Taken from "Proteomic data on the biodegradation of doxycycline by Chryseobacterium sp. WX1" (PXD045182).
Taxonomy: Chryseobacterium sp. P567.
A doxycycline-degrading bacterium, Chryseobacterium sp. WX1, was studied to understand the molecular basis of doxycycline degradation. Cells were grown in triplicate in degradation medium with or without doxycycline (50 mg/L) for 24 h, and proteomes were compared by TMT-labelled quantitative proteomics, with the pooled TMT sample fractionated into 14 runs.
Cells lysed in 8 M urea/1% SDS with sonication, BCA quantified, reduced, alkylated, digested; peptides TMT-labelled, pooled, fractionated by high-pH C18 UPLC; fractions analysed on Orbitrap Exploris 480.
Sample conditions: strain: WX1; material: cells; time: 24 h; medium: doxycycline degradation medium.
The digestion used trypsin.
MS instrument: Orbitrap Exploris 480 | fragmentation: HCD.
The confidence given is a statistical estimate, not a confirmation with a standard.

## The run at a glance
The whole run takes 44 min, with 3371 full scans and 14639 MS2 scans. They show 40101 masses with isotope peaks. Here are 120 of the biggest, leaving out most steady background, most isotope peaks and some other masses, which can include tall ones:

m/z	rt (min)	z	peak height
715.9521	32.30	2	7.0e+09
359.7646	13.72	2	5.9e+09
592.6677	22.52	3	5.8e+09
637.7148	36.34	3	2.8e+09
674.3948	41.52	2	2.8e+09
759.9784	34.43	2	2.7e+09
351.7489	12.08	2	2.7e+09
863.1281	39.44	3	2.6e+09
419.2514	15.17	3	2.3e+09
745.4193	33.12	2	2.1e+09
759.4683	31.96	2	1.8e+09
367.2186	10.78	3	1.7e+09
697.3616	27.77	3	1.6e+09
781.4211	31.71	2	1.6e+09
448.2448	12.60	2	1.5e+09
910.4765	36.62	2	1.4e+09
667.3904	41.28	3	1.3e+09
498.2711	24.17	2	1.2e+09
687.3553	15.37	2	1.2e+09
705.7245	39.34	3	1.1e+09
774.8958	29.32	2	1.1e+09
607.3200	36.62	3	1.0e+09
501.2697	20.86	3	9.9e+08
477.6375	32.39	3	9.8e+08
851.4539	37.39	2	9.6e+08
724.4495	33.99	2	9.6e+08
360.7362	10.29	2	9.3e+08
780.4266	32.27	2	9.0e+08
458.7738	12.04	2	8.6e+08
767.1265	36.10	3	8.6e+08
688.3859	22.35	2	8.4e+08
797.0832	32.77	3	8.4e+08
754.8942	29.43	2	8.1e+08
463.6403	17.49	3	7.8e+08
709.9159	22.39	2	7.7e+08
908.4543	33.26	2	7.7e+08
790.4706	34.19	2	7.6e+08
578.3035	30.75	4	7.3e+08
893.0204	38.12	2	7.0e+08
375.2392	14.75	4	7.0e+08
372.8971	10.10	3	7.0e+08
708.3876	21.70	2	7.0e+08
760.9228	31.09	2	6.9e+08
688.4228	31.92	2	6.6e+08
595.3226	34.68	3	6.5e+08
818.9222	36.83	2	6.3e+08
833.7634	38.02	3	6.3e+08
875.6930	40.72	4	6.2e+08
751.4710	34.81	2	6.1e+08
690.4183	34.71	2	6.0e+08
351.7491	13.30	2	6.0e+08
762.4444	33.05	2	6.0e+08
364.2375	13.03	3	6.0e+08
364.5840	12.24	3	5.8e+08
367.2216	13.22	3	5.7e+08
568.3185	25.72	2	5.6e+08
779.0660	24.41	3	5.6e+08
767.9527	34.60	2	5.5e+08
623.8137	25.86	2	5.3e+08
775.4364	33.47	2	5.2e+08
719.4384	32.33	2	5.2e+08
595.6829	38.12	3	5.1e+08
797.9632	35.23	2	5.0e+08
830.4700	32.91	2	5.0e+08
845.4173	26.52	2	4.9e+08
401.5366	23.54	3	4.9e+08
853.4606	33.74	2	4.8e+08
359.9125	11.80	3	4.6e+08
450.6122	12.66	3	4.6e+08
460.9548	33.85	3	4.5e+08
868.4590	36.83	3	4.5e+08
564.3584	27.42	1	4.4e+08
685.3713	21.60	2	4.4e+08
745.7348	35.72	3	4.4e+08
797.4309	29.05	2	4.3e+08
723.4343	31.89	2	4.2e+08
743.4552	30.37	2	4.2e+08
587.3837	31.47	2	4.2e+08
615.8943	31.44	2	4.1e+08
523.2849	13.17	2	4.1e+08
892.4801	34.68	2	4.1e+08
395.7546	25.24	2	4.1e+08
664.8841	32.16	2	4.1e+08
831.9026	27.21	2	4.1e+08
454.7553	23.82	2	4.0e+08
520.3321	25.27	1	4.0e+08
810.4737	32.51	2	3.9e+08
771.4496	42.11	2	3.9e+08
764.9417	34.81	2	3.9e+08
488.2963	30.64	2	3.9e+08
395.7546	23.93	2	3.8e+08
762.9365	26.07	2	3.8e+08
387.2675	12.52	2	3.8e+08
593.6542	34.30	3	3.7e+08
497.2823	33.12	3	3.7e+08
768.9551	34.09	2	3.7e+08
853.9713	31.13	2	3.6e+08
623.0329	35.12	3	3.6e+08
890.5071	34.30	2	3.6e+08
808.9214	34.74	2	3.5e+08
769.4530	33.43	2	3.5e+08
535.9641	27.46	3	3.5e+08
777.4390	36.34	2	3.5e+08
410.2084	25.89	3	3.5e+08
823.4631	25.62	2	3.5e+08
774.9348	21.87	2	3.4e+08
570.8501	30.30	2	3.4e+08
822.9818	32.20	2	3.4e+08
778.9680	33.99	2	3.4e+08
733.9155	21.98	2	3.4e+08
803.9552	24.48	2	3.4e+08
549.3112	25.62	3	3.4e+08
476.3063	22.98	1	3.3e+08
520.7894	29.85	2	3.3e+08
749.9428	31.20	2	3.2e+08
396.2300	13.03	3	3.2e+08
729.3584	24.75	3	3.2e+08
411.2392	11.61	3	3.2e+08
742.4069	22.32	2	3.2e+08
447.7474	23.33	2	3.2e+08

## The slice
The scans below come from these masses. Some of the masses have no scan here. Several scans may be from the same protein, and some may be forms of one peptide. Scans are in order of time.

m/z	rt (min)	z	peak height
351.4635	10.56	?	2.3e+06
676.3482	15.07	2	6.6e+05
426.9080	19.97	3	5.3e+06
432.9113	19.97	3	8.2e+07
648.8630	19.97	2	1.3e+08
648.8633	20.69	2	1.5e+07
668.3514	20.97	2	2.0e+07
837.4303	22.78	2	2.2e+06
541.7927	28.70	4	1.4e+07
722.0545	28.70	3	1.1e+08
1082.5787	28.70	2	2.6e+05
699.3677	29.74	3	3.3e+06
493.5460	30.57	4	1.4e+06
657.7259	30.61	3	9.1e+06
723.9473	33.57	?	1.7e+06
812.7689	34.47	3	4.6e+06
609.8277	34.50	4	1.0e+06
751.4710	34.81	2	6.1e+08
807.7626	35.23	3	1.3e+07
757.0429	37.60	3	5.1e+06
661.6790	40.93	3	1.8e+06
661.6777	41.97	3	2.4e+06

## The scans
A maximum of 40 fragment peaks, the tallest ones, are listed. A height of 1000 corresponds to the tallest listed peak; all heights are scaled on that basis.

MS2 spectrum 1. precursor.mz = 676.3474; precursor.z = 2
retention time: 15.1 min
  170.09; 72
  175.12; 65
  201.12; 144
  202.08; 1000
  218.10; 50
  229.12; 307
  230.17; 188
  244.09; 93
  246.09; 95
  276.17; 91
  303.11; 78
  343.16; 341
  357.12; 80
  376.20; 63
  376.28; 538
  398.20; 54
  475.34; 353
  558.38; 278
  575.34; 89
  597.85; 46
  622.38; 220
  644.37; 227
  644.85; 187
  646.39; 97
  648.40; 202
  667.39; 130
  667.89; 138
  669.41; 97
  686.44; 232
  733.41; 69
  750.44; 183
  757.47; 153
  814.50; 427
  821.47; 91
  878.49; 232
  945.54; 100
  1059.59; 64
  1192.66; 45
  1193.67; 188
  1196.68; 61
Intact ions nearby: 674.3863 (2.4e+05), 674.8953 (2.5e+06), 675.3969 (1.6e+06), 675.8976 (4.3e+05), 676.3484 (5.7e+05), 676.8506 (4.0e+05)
Assignments:
* 201.12 = a2
* 229.12 = b2
* 230.17 = tag ion
* 303.11 = internal NMG
* 343.16 = b3
* 376.28 = y1
* 475.34 = y2
* 558.38 = y3-64
* 622.38 = y3
* 686.44 = y4-64
* 733.41 = y4-17
* 750.44 = y4
* 757.47 = y5-64
* 814.50 = y6-64
* 821.47 = y5
* 878.49 = y6
* 945.54 = y7-64
* 1059.59 = y8-64
Putative IDs: {"VENMGAQM[Oxidation]VK[TMT6plex]": 0.99}
Source protein: Chaperonin GroEL (groL, A0A411DKB4, Chryseobacterium indologenes)

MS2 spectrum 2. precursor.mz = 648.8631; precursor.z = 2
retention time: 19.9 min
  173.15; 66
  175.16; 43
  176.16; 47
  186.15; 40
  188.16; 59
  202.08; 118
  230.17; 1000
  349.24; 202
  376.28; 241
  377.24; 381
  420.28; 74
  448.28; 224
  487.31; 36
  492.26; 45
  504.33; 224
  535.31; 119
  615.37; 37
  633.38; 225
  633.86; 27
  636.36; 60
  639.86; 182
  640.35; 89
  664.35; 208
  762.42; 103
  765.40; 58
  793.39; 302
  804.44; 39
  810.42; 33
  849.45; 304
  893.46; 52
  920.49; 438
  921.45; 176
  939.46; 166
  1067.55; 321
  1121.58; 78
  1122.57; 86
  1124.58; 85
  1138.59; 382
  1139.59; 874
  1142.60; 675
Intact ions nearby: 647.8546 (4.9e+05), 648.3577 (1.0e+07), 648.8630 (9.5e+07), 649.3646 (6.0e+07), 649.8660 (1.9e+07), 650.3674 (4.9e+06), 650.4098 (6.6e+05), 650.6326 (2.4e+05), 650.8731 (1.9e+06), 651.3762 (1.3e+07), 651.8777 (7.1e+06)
Assignments:
* 230.17 = tag ion
* 349.24 = a1
* 376.28 = y1
* 377.24 = b1
* 420.28 = a2
* 448.28 = b2
* 487.31 = y2-17
* 504.33 = y2
* 535.31 = b3
* 615.37 = y3-18
* 633.38 = y3
* 636.36 = a4
* 639.86 = precursor-18^2
* 640.35 = precursor-17^2
* 664.35 = b4
* 762.42 = y4
* 765.40 = a5
* 793.39 = b5
* 849.45 = y5
* 893.46 = a6
* 920.49 = y6
* 921.45 = b6
Putative IDs: {"[TMT6plex]-FASEEQK[TMT6plex]": 0.99}
Source protein: Cyclohex-1-ene-1-carbonyl-CoA dehydrogenase (EU348_08455, A0A411DLF9, Chryseobacterium indologenes)

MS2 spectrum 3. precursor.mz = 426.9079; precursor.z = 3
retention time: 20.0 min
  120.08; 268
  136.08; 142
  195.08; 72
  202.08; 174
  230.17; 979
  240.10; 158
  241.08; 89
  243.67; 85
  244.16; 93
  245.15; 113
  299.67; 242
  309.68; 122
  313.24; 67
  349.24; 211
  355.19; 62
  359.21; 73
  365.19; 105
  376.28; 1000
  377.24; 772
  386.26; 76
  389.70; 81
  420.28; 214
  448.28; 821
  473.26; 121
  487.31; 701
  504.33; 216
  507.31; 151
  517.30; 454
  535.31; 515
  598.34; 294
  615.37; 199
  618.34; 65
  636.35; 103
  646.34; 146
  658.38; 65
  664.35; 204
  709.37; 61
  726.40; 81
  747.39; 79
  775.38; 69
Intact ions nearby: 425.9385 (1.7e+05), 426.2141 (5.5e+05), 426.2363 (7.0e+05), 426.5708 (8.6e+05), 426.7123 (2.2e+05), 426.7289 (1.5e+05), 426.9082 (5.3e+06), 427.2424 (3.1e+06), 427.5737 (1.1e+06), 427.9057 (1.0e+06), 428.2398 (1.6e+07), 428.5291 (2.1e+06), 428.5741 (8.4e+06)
Relative to scan 2, this peptide measures about 18.01 Da lighter. Recurring here: scan 2's b1, b2, b3, b4, y1 and y2. Moved by the same mass: scan 2's b5 to 775.38, y3 to 615.37.
Assignments:
* 120.08 = F immonium
* 230.17 = tag ion
* 240.10 = internal E[Dehydrated]Q
* 241.08 = internal EE[Dehydrated]
* 244.16 = y2-17^2
* 299.67 = y3-17^2
* 349.24 = a1
* 376.28 = y1
* 377.24 = b1
* 420.28 = a2
* 448.28 = b2
* 487.31 = y2-17
* 504.33 = y2
* 507.31 = a3
* 517.30 = b3-18
* 535.31 = b3
* 598.34 = y3-17
* 615.37 = y3
* 636.35 = a4
* 646.34 = b4-18
* 664.35 = b4
* 726.40 = y4-18
* 747.39 = a5
* 775.38 = b5
Putative IDs: {"[TMT6plex]-FASEE[Dehydrated]QK[TMT6plex]": 0.90}
Source protein: Cyclohex-1-ene-1-carbonyl-CoA dehydrogenase (EU348_08455, A0A411DLF9, Chryseobacterium indologenes)

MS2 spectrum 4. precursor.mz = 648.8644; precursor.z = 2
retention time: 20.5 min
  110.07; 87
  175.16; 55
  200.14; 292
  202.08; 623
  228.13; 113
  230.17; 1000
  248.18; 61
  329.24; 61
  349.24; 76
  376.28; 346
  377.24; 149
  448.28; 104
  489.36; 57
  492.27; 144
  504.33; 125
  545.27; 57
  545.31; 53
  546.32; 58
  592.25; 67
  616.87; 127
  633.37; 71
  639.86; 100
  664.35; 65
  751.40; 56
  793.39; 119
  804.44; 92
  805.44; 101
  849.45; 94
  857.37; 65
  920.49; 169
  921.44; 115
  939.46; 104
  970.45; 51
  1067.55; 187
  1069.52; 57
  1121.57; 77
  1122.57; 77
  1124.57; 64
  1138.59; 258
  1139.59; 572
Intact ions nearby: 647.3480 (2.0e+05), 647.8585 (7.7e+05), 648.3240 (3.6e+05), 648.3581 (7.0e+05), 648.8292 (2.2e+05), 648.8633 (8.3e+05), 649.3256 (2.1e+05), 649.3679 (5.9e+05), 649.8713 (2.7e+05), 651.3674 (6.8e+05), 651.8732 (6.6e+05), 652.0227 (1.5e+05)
The same precursor as scan 2. The peaks in common include scan 2's b4, b5, b6, y1, y2, y3, y5 and y6.
Assignments:
* 230.17 = tag ion
* 349.24 = a1
* 376.28 = y1
* 377.24 = b1
* 448.28 = b2
* 504.33 = y2
* 633.37 = y3
* 639.86 = precursor-18^2
* 664.35 = b4
* 793.39 = b5
* 849.45 = y5
* 920.49 = y6
* 921.44 = b6
Putative IDs: {"[TMT6plex]-FASEEQK[TMT6plex]": 0.98}
Source protein: Cyclohex-1-ene-1-carbonyl-CoA dehydrogenase (EU348_08455, A0A411DLF9, Chryseobacterium indologenes)

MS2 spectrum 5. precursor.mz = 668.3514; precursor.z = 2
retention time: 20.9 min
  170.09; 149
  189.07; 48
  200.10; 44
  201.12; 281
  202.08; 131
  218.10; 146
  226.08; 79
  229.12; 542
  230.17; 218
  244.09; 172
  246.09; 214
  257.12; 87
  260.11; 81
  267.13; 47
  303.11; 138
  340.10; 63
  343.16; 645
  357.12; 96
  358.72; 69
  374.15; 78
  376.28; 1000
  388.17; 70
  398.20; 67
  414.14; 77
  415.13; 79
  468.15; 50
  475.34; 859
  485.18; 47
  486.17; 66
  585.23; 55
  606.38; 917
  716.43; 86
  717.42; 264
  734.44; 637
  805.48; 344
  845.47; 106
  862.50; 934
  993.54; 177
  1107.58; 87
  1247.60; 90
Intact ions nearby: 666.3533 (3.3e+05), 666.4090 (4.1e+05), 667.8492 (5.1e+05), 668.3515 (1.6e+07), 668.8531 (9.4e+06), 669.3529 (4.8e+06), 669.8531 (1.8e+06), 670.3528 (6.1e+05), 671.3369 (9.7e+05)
Relative to scan 1, the neutral mass is about 15.99 Da lighter. The peaks in common include scan 1's b2, b3, y1 and y2. Moved by the same mass: that scan's y3 to 606.38, y4 to 734.44, y5 to 805.48, y6 to 862.50.
Assignments:
* 189.07 = internal MG
* 200.10 = internal AQ
* 201.12 = a2
* 218.10 = internal NM-28
* 226.08 = internal EN-18
* 229.12 = b2
* 230.17 = tag ion
* 244.09 = internal EN
* 246.09 = internal NM
* 257.12 = internal GAQ
* 260.11 = internal QM
* 303.11 = internal NMG
* 343.16 = b3
* 374.15 = internal NMGA
* 376.28 = y1
* 388.17 = internal MGAQ
* 475.34 = y2
* 585.23 = b6-17
* 606.38 = y3
* 716.43 = y4-18
* 717.42 = y4-17
* 734.44 = y4
* 805.48 = y5
* 845.47 = y6-17
* 862.50 = y6
* 993.54 = y7
* 1107.58 = y8
Putative IDs: {"VENMGAQMVK[TMT6plex]": 0.99}
Source protein: Chaperonin GroEL (groL, A0A411DKB4, Chryseobacterium indologenes)

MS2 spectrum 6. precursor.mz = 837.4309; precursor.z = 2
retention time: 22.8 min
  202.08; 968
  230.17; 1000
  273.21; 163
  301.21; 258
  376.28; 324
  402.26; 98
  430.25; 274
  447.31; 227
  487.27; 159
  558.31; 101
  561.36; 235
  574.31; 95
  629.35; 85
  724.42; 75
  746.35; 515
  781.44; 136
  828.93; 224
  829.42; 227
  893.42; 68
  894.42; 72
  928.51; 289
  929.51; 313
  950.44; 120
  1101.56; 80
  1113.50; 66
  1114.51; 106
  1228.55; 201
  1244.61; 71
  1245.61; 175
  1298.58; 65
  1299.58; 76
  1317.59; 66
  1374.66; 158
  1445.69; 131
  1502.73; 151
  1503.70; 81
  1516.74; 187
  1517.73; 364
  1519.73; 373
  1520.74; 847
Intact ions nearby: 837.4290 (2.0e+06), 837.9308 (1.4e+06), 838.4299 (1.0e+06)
Assignments:
* 230.17 = tag ion
* 273.21 = a1
* 301.21 = b1
* 376.28 = y1
* 402.26 = a2
* 430.25 = b2
* 447.31 = y2
* 487.27 = b3
* 561.36 = y3
* 574.31 = b4
* 724.42 = y4
* 746.35 = b6
* 781.44 = y5
* 893.42 = b7
* 894.42 = b7+i
* 928.51 = y6
* 929.51 = y6+i
* 950.44 = b8
* 1113.50 = b9
* 1244.61 = y10
* 1298.58 = b11
* 1299.58 = b11+i
Putative IDs: {"[TMT6plex]-AEGSGDFGYNAK[TMT6plex]": 0.99}
Source protein: Chaperonin GroEL (groL, A0A411DKB4, Chryseobacterium indologenes)

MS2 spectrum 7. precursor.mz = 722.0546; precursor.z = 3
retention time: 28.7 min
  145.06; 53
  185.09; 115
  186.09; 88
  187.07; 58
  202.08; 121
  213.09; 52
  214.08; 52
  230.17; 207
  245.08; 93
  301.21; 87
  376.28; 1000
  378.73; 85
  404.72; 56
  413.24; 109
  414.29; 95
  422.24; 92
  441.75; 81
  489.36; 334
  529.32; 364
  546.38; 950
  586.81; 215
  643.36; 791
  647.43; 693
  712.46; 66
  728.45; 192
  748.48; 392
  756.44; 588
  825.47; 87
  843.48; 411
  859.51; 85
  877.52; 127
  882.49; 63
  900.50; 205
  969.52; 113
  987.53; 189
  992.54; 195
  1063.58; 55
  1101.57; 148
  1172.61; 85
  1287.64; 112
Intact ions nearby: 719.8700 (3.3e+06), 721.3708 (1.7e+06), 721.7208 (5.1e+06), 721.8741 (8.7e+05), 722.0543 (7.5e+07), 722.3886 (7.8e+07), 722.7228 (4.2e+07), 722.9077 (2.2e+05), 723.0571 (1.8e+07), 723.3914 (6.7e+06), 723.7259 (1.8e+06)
Assignments:
* 145.06 = internal SG
* 186.09 = internal NA
* 187.07 = internal AD
* 230.17 = tag ion
* 245.08 = internal DE
* 301.21 = b1
* 376.28 = y1
* 414.29 = b2
* 489.36 = y2
* 529.32 = b3
* 546.38 = y3
* 643.36 = b4
* 647.43 = y4
* 728.45 = a5
* 748.48 = y5
* 756.44 = b5
* 825.47 = b6-18
* 843.48 = b6
* 859.51 = y6-18
* 877.52 = y6
* 882.49 = b7-18
* 900.50 = b7
* 969.52 = b8-18
* 987.53 = b8
* 992.54 = y7
* 1063.58 = y8
* 1101.57 = b9
* 1172.61 = b10
* 1287.64 = b11
Putative IDs: {"[TMT6plex]-ALDNLSGSNADETTGIK[TMT6plex]": 0.99}
Source protein: Chaperonin GroEL (groL, A0A411DKB4, Chryseobacterium indologenes)

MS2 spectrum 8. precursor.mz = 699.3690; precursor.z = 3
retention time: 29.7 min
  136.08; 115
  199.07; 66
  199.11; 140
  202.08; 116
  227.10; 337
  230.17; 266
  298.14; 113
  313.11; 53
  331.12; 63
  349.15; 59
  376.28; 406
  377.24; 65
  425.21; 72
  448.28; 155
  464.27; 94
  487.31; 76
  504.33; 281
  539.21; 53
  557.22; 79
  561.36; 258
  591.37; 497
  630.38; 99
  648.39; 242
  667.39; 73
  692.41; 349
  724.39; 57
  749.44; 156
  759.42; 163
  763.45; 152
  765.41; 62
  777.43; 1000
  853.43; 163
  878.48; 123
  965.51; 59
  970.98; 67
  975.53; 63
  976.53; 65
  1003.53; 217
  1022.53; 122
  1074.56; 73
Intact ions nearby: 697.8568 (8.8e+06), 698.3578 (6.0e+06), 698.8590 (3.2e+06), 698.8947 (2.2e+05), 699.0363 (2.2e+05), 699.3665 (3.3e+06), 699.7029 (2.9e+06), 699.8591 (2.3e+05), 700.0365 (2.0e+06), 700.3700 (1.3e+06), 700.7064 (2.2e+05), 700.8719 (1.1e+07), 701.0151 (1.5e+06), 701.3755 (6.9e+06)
Assignments:
* 199.11 = internal EP-28
* 227.10 = internal EP
* 230.17 = tag ion
* 298.14 = internal PEA
* 331.12 = internal AGSD
* 376.28 = y1
* 377.24 = b1
* 448.28 = b2
* 487.31 = y2-17
* 504.33 = y2
* 557.22 = internal PEAGSD
* 561.36 = b3
* 591.37 = y3
* 630.38 = b4-18
* 648.39 = b4
* 692.41 = y4
* 749.44 = a5
* 759.42 = b5-18
* 763.45 = y5
* 777.43 = b5
* 878.48 = y6
* 965.51 = y7
* 975.53 = a7
* 976.53 = a7+i
* 1003.53 = b7
* 1022.53 = y8
* 1074.56 = b8
Putative IDs: {"[TMT6plex]-FALSEPEAGSDATSQK[TMT6plex]": 0.99}
Source protein: Cyclohex-1-ene-1-carbonyl-CoA dehydrogenase (EU348_08455, A0A411DLF9, Chryseobacterium indologenes)

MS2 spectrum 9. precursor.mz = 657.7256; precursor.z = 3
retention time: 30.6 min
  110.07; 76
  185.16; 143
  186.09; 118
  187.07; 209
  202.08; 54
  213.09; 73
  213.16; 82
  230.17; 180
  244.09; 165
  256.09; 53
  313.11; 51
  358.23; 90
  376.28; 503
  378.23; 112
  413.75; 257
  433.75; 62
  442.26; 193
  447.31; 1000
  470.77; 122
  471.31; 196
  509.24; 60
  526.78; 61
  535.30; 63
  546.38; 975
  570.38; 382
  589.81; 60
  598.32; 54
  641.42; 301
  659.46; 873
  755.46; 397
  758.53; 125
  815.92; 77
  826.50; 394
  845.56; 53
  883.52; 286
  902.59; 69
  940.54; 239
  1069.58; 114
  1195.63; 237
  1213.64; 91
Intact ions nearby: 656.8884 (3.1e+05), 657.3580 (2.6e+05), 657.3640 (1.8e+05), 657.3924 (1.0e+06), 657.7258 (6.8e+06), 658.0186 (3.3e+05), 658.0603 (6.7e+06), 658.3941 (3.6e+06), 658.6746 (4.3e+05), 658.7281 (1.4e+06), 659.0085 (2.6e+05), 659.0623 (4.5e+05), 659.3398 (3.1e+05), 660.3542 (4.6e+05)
Assignments:
* 185.16 = internal IV-28
* 186.09 = internal AN
* 187.07 = internal GE
* 213.16 = internal IV
* 230.17 = tag ion
* 244.09 = internal GGE
* 358.23 = b1
* 376.28 = y1
* 447.31 = y2
* 471.31 = b2
* 546.38 = y3
* 570.38 = b3
* 641.42 = b4
* 659.46 = y4
* 755.46 = b5
* 758.53 = y5
* 826.50 = b6
* 845.56 = y6
* 883.52 = b7
* 902.59 = y7
* 940.54 = b8
* 1069.58 = b9
* 1195.63 = b11-18
* 1213.64 = b11
Putative IDs: {"[TMT6plex]-QIVANAGGEGSVIVAK[TMT6plex]": 0.99}
Source protein: Chaperonin GroEL (groL, A0A411DKB4, Chryseobacterium indologenes)

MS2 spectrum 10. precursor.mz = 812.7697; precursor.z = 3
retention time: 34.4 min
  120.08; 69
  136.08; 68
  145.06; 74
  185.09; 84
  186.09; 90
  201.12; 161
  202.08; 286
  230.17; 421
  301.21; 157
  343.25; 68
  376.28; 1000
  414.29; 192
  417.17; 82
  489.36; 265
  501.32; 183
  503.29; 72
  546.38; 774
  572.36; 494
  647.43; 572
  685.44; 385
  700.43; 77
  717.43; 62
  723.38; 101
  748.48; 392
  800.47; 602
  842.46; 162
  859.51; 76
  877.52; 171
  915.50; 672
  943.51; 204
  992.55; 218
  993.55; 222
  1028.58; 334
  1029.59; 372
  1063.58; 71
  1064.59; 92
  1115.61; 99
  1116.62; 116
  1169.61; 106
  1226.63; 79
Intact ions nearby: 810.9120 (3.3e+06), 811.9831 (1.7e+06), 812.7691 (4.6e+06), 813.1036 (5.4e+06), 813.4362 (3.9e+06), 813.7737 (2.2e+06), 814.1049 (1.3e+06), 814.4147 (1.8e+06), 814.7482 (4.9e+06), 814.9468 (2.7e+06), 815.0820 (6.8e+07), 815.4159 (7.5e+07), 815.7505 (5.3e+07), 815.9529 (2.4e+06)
Relative to scan 7, the neutral mass is about 272.15 Da heavier. Shared peaks include scan 7's y1, y2, y3, y4, y5, y6, y7 and y8. Moved by the same mass: scan 7's b4 to 915.50 (b7 here), b5 to 1028.58 (b8 here), b6 to 1115.61 (b9 here).
Assignments:
* 145.06 = internal SG
* 186.09 = internal NA
* 201.12 = internal IS
* 230.17 = tag ion
* 301.21 = b1
* 376.28 = y1
* 414.29 = b2
* 489.36 = y2
* 501.32 = b3
* 546.38 = y3
* 572.36 = b4
* 647.43 = y4
* 685.44 = b5
* 748.48 = y5
* 800.47 = b6
* 859.51 = y6-18
* 877.52 = y6
* 915.50 = b7
* 992.55 = y7
* 993.55 = y7+i
* 1028.58 = b8
* 1029.59 = b8+i
* 1063.58 = y8
* 1064.59 = y8+i
* 1115.61 = b9
* 1116.62 = b9+i
Putative IDs: {"[TMT6plex]-AISALDN[Deamidated]LSGSNADETTGIK[TMT6plex]": 0.99}
Source protein: Chaperonin GroEL (groL, A0A411DKB4, Chryseobacterium indologenes)

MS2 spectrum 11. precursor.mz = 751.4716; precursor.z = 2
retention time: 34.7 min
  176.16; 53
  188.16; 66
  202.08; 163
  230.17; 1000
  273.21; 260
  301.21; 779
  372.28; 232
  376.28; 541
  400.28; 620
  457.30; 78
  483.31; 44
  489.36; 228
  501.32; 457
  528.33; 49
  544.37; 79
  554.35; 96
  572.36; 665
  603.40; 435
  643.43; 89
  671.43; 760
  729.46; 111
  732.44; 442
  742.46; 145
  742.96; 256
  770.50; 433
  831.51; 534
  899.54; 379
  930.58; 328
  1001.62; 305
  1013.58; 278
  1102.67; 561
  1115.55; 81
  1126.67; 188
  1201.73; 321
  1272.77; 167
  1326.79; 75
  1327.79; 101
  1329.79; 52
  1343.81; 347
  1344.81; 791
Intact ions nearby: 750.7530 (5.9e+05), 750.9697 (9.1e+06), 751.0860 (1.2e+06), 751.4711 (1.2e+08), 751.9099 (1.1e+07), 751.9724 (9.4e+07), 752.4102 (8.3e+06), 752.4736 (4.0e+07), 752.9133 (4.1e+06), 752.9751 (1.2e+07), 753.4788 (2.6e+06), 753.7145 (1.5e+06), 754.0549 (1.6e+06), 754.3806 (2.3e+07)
Assignments:
* 230.17 = tag ion
* 273.21 = a1
* 301.21 = b1
* 372.28 = a2
* 376.28 = y1
* 400.28 = b2
* 483.31 = b3-18
* 489.36 = y2
* 501.32 = b3
* 544.37 = a4
* 554.35 = b4-18
* 572.36 = b4
* 603.40 = y3
* 643.43 = a5
* 671.43 = b5
* 732.44 = y4
* 742.46 = precursor-18^2
* 742.96 = precursor-17^2
* 770.50 = b6
* 831.51 = y5
* 899.54 = b7
* 930.58 = y6
* 1001.62 = y7
* 1013.58 = b8
* 1102.67 = y8
* 1126.67 = b9
* 1201.73 = y9
Putative IDs: {"[TMT6plex]-AVTAVVENLK[TMT6plex]": 0.99}
Source protein: Chaperonin GroEL (groL, A0A411DKB4, Chryseobacterium indologenes)

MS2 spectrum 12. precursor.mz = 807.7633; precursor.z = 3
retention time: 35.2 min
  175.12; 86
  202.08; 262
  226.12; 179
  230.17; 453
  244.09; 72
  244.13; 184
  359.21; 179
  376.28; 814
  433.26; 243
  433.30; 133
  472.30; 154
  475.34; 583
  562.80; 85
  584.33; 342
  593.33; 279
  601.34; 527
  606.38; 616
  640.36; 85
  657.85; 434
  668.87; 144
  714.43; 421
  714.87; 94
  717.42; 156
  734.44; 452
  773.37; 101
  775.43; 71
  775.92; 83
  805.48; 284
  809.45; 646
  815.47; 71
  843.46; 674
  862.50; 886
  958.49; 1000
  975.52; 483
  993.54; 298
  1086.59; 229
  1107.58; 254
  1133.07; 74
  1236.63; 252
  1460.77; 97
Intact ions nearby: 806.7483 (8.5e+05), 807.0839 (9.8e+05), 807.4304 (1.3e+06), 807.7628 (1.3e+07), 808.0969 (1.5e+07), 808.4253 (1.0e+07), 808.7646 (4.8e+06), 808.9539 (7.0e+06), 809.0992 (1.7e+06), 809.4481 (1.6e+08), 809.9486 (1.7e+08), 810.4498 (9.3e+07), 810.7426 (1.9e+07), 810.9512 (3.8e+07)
Compared with scan 5, the neutral mass is about 1085.58 Da heavier. Shared peaks include that scan's y1, y2, y3, y4, y5, y6, y7 and y8.
Assignments:
* 230.17 = tag ion
* 244.09 = internal EN
* 359.21 = y4-17^2
* 376.28 = y1
* 475.34 = y2
* 584.33 = b8-18^2
* 593.33 = b8^2
* 606.38 = y3
* 657.85 = b9^2
* 714.87 = b10^2
* 717.42 = y4-17
* 734.44 = y4
* 805.48 = y5
* 862.50 = y6
* 993.54 = y7
* 1086.59 = b7
* 1107.58 = y8
* 1236.63 = y9
Putative IDs: {"EIELEDK[TMT6plex]VENMGAQMVK[TMT6plex]": 0.99}
Source protein: Chaperonin GroEL (groL, A0A411DKB4, Chryseobacterium indologenes)

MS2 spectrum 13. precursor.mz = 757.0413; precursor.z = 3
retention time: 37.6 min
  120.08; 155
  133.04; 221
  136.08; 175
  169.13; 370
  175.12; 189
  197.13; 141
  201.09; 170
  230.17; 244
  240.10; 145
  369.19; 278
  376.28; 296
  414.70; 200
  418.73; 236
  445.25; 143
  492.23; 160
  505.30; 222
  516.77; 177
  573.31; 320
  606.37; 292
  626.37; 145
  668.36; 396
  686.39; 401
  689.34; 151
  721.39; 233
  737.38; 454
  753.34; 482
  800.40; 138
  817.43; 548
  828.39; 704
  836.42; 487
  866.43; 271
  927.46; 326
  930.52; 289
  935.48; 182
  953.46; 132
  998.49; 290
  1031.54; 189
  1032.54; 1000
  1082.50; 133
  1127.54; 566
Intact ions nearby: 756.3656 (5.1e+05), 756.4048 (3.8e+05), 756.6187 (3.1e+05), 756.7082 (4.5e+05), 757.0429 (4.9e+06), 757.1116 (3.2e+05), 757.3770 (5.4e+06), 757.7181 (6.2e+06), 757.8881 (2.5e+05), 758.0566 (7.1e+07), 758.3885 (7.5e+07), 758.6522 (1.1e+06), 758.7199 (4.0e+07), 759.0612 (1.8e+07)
Assignments:
* 120.08 = F immonium
* 175.12 = y1
* 230.17 = tag ion
* 445.25 = y4
* 492.23 = b2
* 573.31 = y5
* 686.39 = y6
* 689.34 = b4-64
* 753.34 = b4
* 817.43 = y7
* 866.43 = b5
* 930.52 = y8
* 953.46 = b6
* 1082.50 = b7
Putative IDs: {"[TMT6plex]-M[Oxidation]DFNLSEEQLMIQQAAR": 0.99}
Source protein: Cyclohex-1-ene-1-carbonyl-CoA dehydrogenase (EU348_08455, A0A411DLF9, Chryseobacterium indologenes)

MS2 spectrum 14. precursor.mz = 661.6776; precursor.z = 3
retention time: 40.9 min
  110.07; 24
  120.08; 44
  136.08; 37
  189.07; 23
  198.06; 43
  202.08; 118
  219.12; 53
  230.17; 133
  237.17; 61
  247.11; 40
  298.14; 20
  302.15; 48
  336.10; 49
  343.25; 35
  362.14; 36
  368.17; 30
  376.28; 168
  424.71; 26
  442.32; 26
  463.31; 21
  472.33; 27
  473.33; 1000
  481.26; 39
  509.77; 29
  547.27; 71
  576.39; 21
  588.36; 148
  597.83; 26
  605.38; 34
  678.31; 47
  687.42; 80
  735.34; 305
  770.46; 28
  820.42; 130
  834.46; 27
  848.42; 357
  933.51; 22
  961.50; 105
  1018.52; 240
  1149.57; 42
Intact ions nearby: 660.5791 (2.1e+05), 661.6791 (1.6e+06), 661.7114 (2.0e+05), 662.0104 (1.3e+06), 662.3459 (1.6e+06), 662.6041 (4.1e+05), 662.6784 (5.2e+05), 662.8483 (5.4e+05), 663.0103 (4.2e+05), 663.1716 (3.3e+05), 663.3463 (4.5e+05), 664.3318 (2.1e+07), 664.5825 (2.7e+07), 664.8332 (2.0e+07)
Assignments:
* 189.07 = internal MG
* 219.12 = internal M[Oxidation]V-28
* 230.17 = tag ion
* 237.17 = y2^2
* 247.11 = internal M[Oxidation]V
* 302.15 = internal MGL
* 336.10 = internal GMM[Oxidation]
* 362.14 = internal M[Oxidation]VD
* 376.28 = y1
* 473.33 = y2
* 547.27 = b3
* 588.36 = y3
* 678.31 = b4
* 687.42 = y4
* 735.34 = b5
* 770.46 = y5-64
* 820.42 = a6
* 834.46 = y5
* 848.42 = b6
* 933.51 = a7
* 961.50 = b7
* 1018.52 = b8
* 1149.57 = b9
Putative IDs: {"[TMT6plex]-MGEMGLLGMM[Oxidation]VDPK[TMT6plex]": 0.98}
Source protein: Cyclohex-1-ene-1-carbonyl-CoA dehydrogenase (EU348_08455, A0A411DLF9, Chryseobacterium indologenes)

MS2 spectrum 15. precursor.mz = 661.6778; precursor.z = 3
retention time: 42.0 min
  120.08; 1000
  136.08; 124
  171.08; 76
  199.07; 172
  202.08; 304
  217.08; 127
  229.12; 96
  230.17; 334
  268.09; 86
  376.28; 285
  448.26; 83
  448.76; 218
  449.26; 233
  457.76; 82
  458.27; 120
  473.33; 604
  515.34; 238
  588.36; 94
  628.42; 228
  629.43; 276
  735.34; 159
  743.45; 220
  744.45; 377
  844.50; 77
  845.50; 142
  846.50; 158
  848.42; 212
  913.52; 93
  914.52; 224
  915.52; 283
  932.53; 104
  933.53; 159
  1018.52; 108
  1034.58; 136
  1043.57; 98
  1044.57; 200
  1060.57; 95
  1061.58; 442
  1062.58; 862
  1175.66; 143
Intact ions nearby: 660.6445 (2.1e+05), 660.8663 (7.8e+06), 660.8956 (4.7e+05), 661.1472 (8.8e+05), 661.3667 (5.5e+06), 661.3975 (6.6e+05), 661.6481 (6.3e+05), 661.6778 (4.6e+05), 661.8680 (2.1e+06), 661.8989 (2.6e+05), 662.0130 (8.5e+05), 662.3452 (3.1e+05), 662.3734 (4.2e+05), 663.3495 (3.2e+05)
Assignments:
* 230.17 = tag ion
* 376.28 = y1
* 473.33 = y2
* 588.36 = y3
* 735.34 = b5
* 848.42 = b6
* 1018.52 = b8
Putative IDs: {"[TMT6plex]-MGEMGLLGMM[Oxidation]VDPK[TMT6plex]": 0.45, "[TMT6plex]-MGEMGLLGM[Oxidation]MVDPK[TMT6plex]": 0.45}
Source protein: Cyclohex-1-ene-1-carbonyl-CoA dehydrogenase (EU348_08455, A0A411DLF9, Chryseobacterium indologenes)

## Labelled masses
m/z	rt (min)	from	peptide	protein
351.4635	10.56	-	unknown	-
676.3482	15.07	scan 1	VENMGAQM[Oxidation]VK[TMT6plex]	groL
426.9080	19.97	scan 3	[TMT6plex]-FASEE[Dehydrated]QK[TMT6plex]	Cyclohex-1-ene-1-carbonyl-CoA dehydrogenase (A0A411DLF9)
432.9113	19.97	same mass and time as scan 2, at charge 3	[TMT6plex]-FASEEQK[TMT6plex]	Cyclohex-1-ene-1-carbonyl-CoA dehydrogenase (A0A411DLF9)
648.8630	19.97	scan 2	[TMT6plex]-FASEEQK[TMT6plex]	Cyclohex-1-ene-1-carbonyl-CoA dehydrogenase (A0A411DLF9)
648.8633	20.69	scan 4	[TMT6plex]-FASEEQK[TMT6plex]	Cyclohex-1-ene-1-carbonyl-CoA dehydrogenase (A0A411DLF9)
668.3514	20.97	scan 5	VENMGAQMVK[TMT6plex]	groL
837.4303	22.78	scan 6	[TMT6plex]-AEGSGDFGYNAK[TMT6plex]	groL
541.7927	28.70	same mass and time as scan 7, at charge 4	[TMT6plex]-ALDNLSGSNADETTGIK[TMT6plex]	groL
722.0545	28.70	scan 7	[TMT6plex]-ALDNLSGSNADETTGIK[TMT6plex]	groL
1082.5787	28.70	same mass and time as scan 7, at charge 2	[TMT6plex]-ALDNLSGSNADETTGIK[TMT6plex]	groL
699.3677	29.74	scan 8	[TMT6plex]-FALSEPEAGSDATSQK[TMT6plex]	Cyclohex-1-ene-1-carbonyl-CoA dehydrogenase (A0A411DLF9)
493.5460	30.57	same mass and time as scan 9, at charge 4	[TMT6plex]-QIVANAGGEGSVIVAK[TMT6plex]	groL
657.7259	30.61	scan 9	[TMT6plex]-QIVANAGGEGSVIVAK[TMT6plex]	groL
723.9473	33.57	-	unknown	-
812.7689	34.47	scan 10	[TMT6plex]-AISALDN[Deamidated]LSGSNADETTGIK[TMT6plex]	groL
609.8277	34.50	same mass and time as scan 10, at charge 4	[TMT6plex]-AISALDN[Deamidated]LSGSNADETTGIK[TMT6plex]	groL
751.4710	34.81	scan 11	[TMT6plex]-AVTAVVENLK[TMT6plex]	groL
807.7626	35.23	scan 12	EIELEDK[TMT6plex]VENMGAQMVK[TMT6plex]	groL
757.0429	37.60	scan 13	[TMT6plex]-M[Oxidation]DFNLSEEQLMIQQAAR	Cyclohex-1-ene-1-carbonyl-CoA dehydrogenase (A0A411DLF9)
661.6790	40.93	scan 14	[TMT6plex]-MGEMGLLGMM[Oxidation]VDPK[TMT6plex]	Cyclohex-1-ene-1-carbonyl-CoA dehydrogenase (A0A411DLF9)
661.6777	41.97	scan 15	[TMT6plex]-MGEMGLLGMM[Oxidation]VDPK[TMT6plex] (site uncertain)	Cyclohex-1-ene-1-carbonyl-CoA dehydrogenase (A0A411DLF9)

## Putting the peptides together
- Scans 1, 5, 6, 7, 9, 10, 11 and 12: 7 peptides of Chaperonin GroEL (groL, A0A411DKB4, Chryseobacterium indologenes). These scans cover residues 58-74, 122-131, 422-441, 453-468 and 470-481 of its 541 residues.
- Scans 2, 3, 4, 8, 13, 14 and 15: 4 peptides of Cyclohex-1-ene-1-carbonyl-CoA dehydrogenase (EU348_08455, A0A411DLF9, Chryseobacterium indologenes). These scans cover residues 1-17, 45-58, 101-107 and 123-138 of its 379 residues.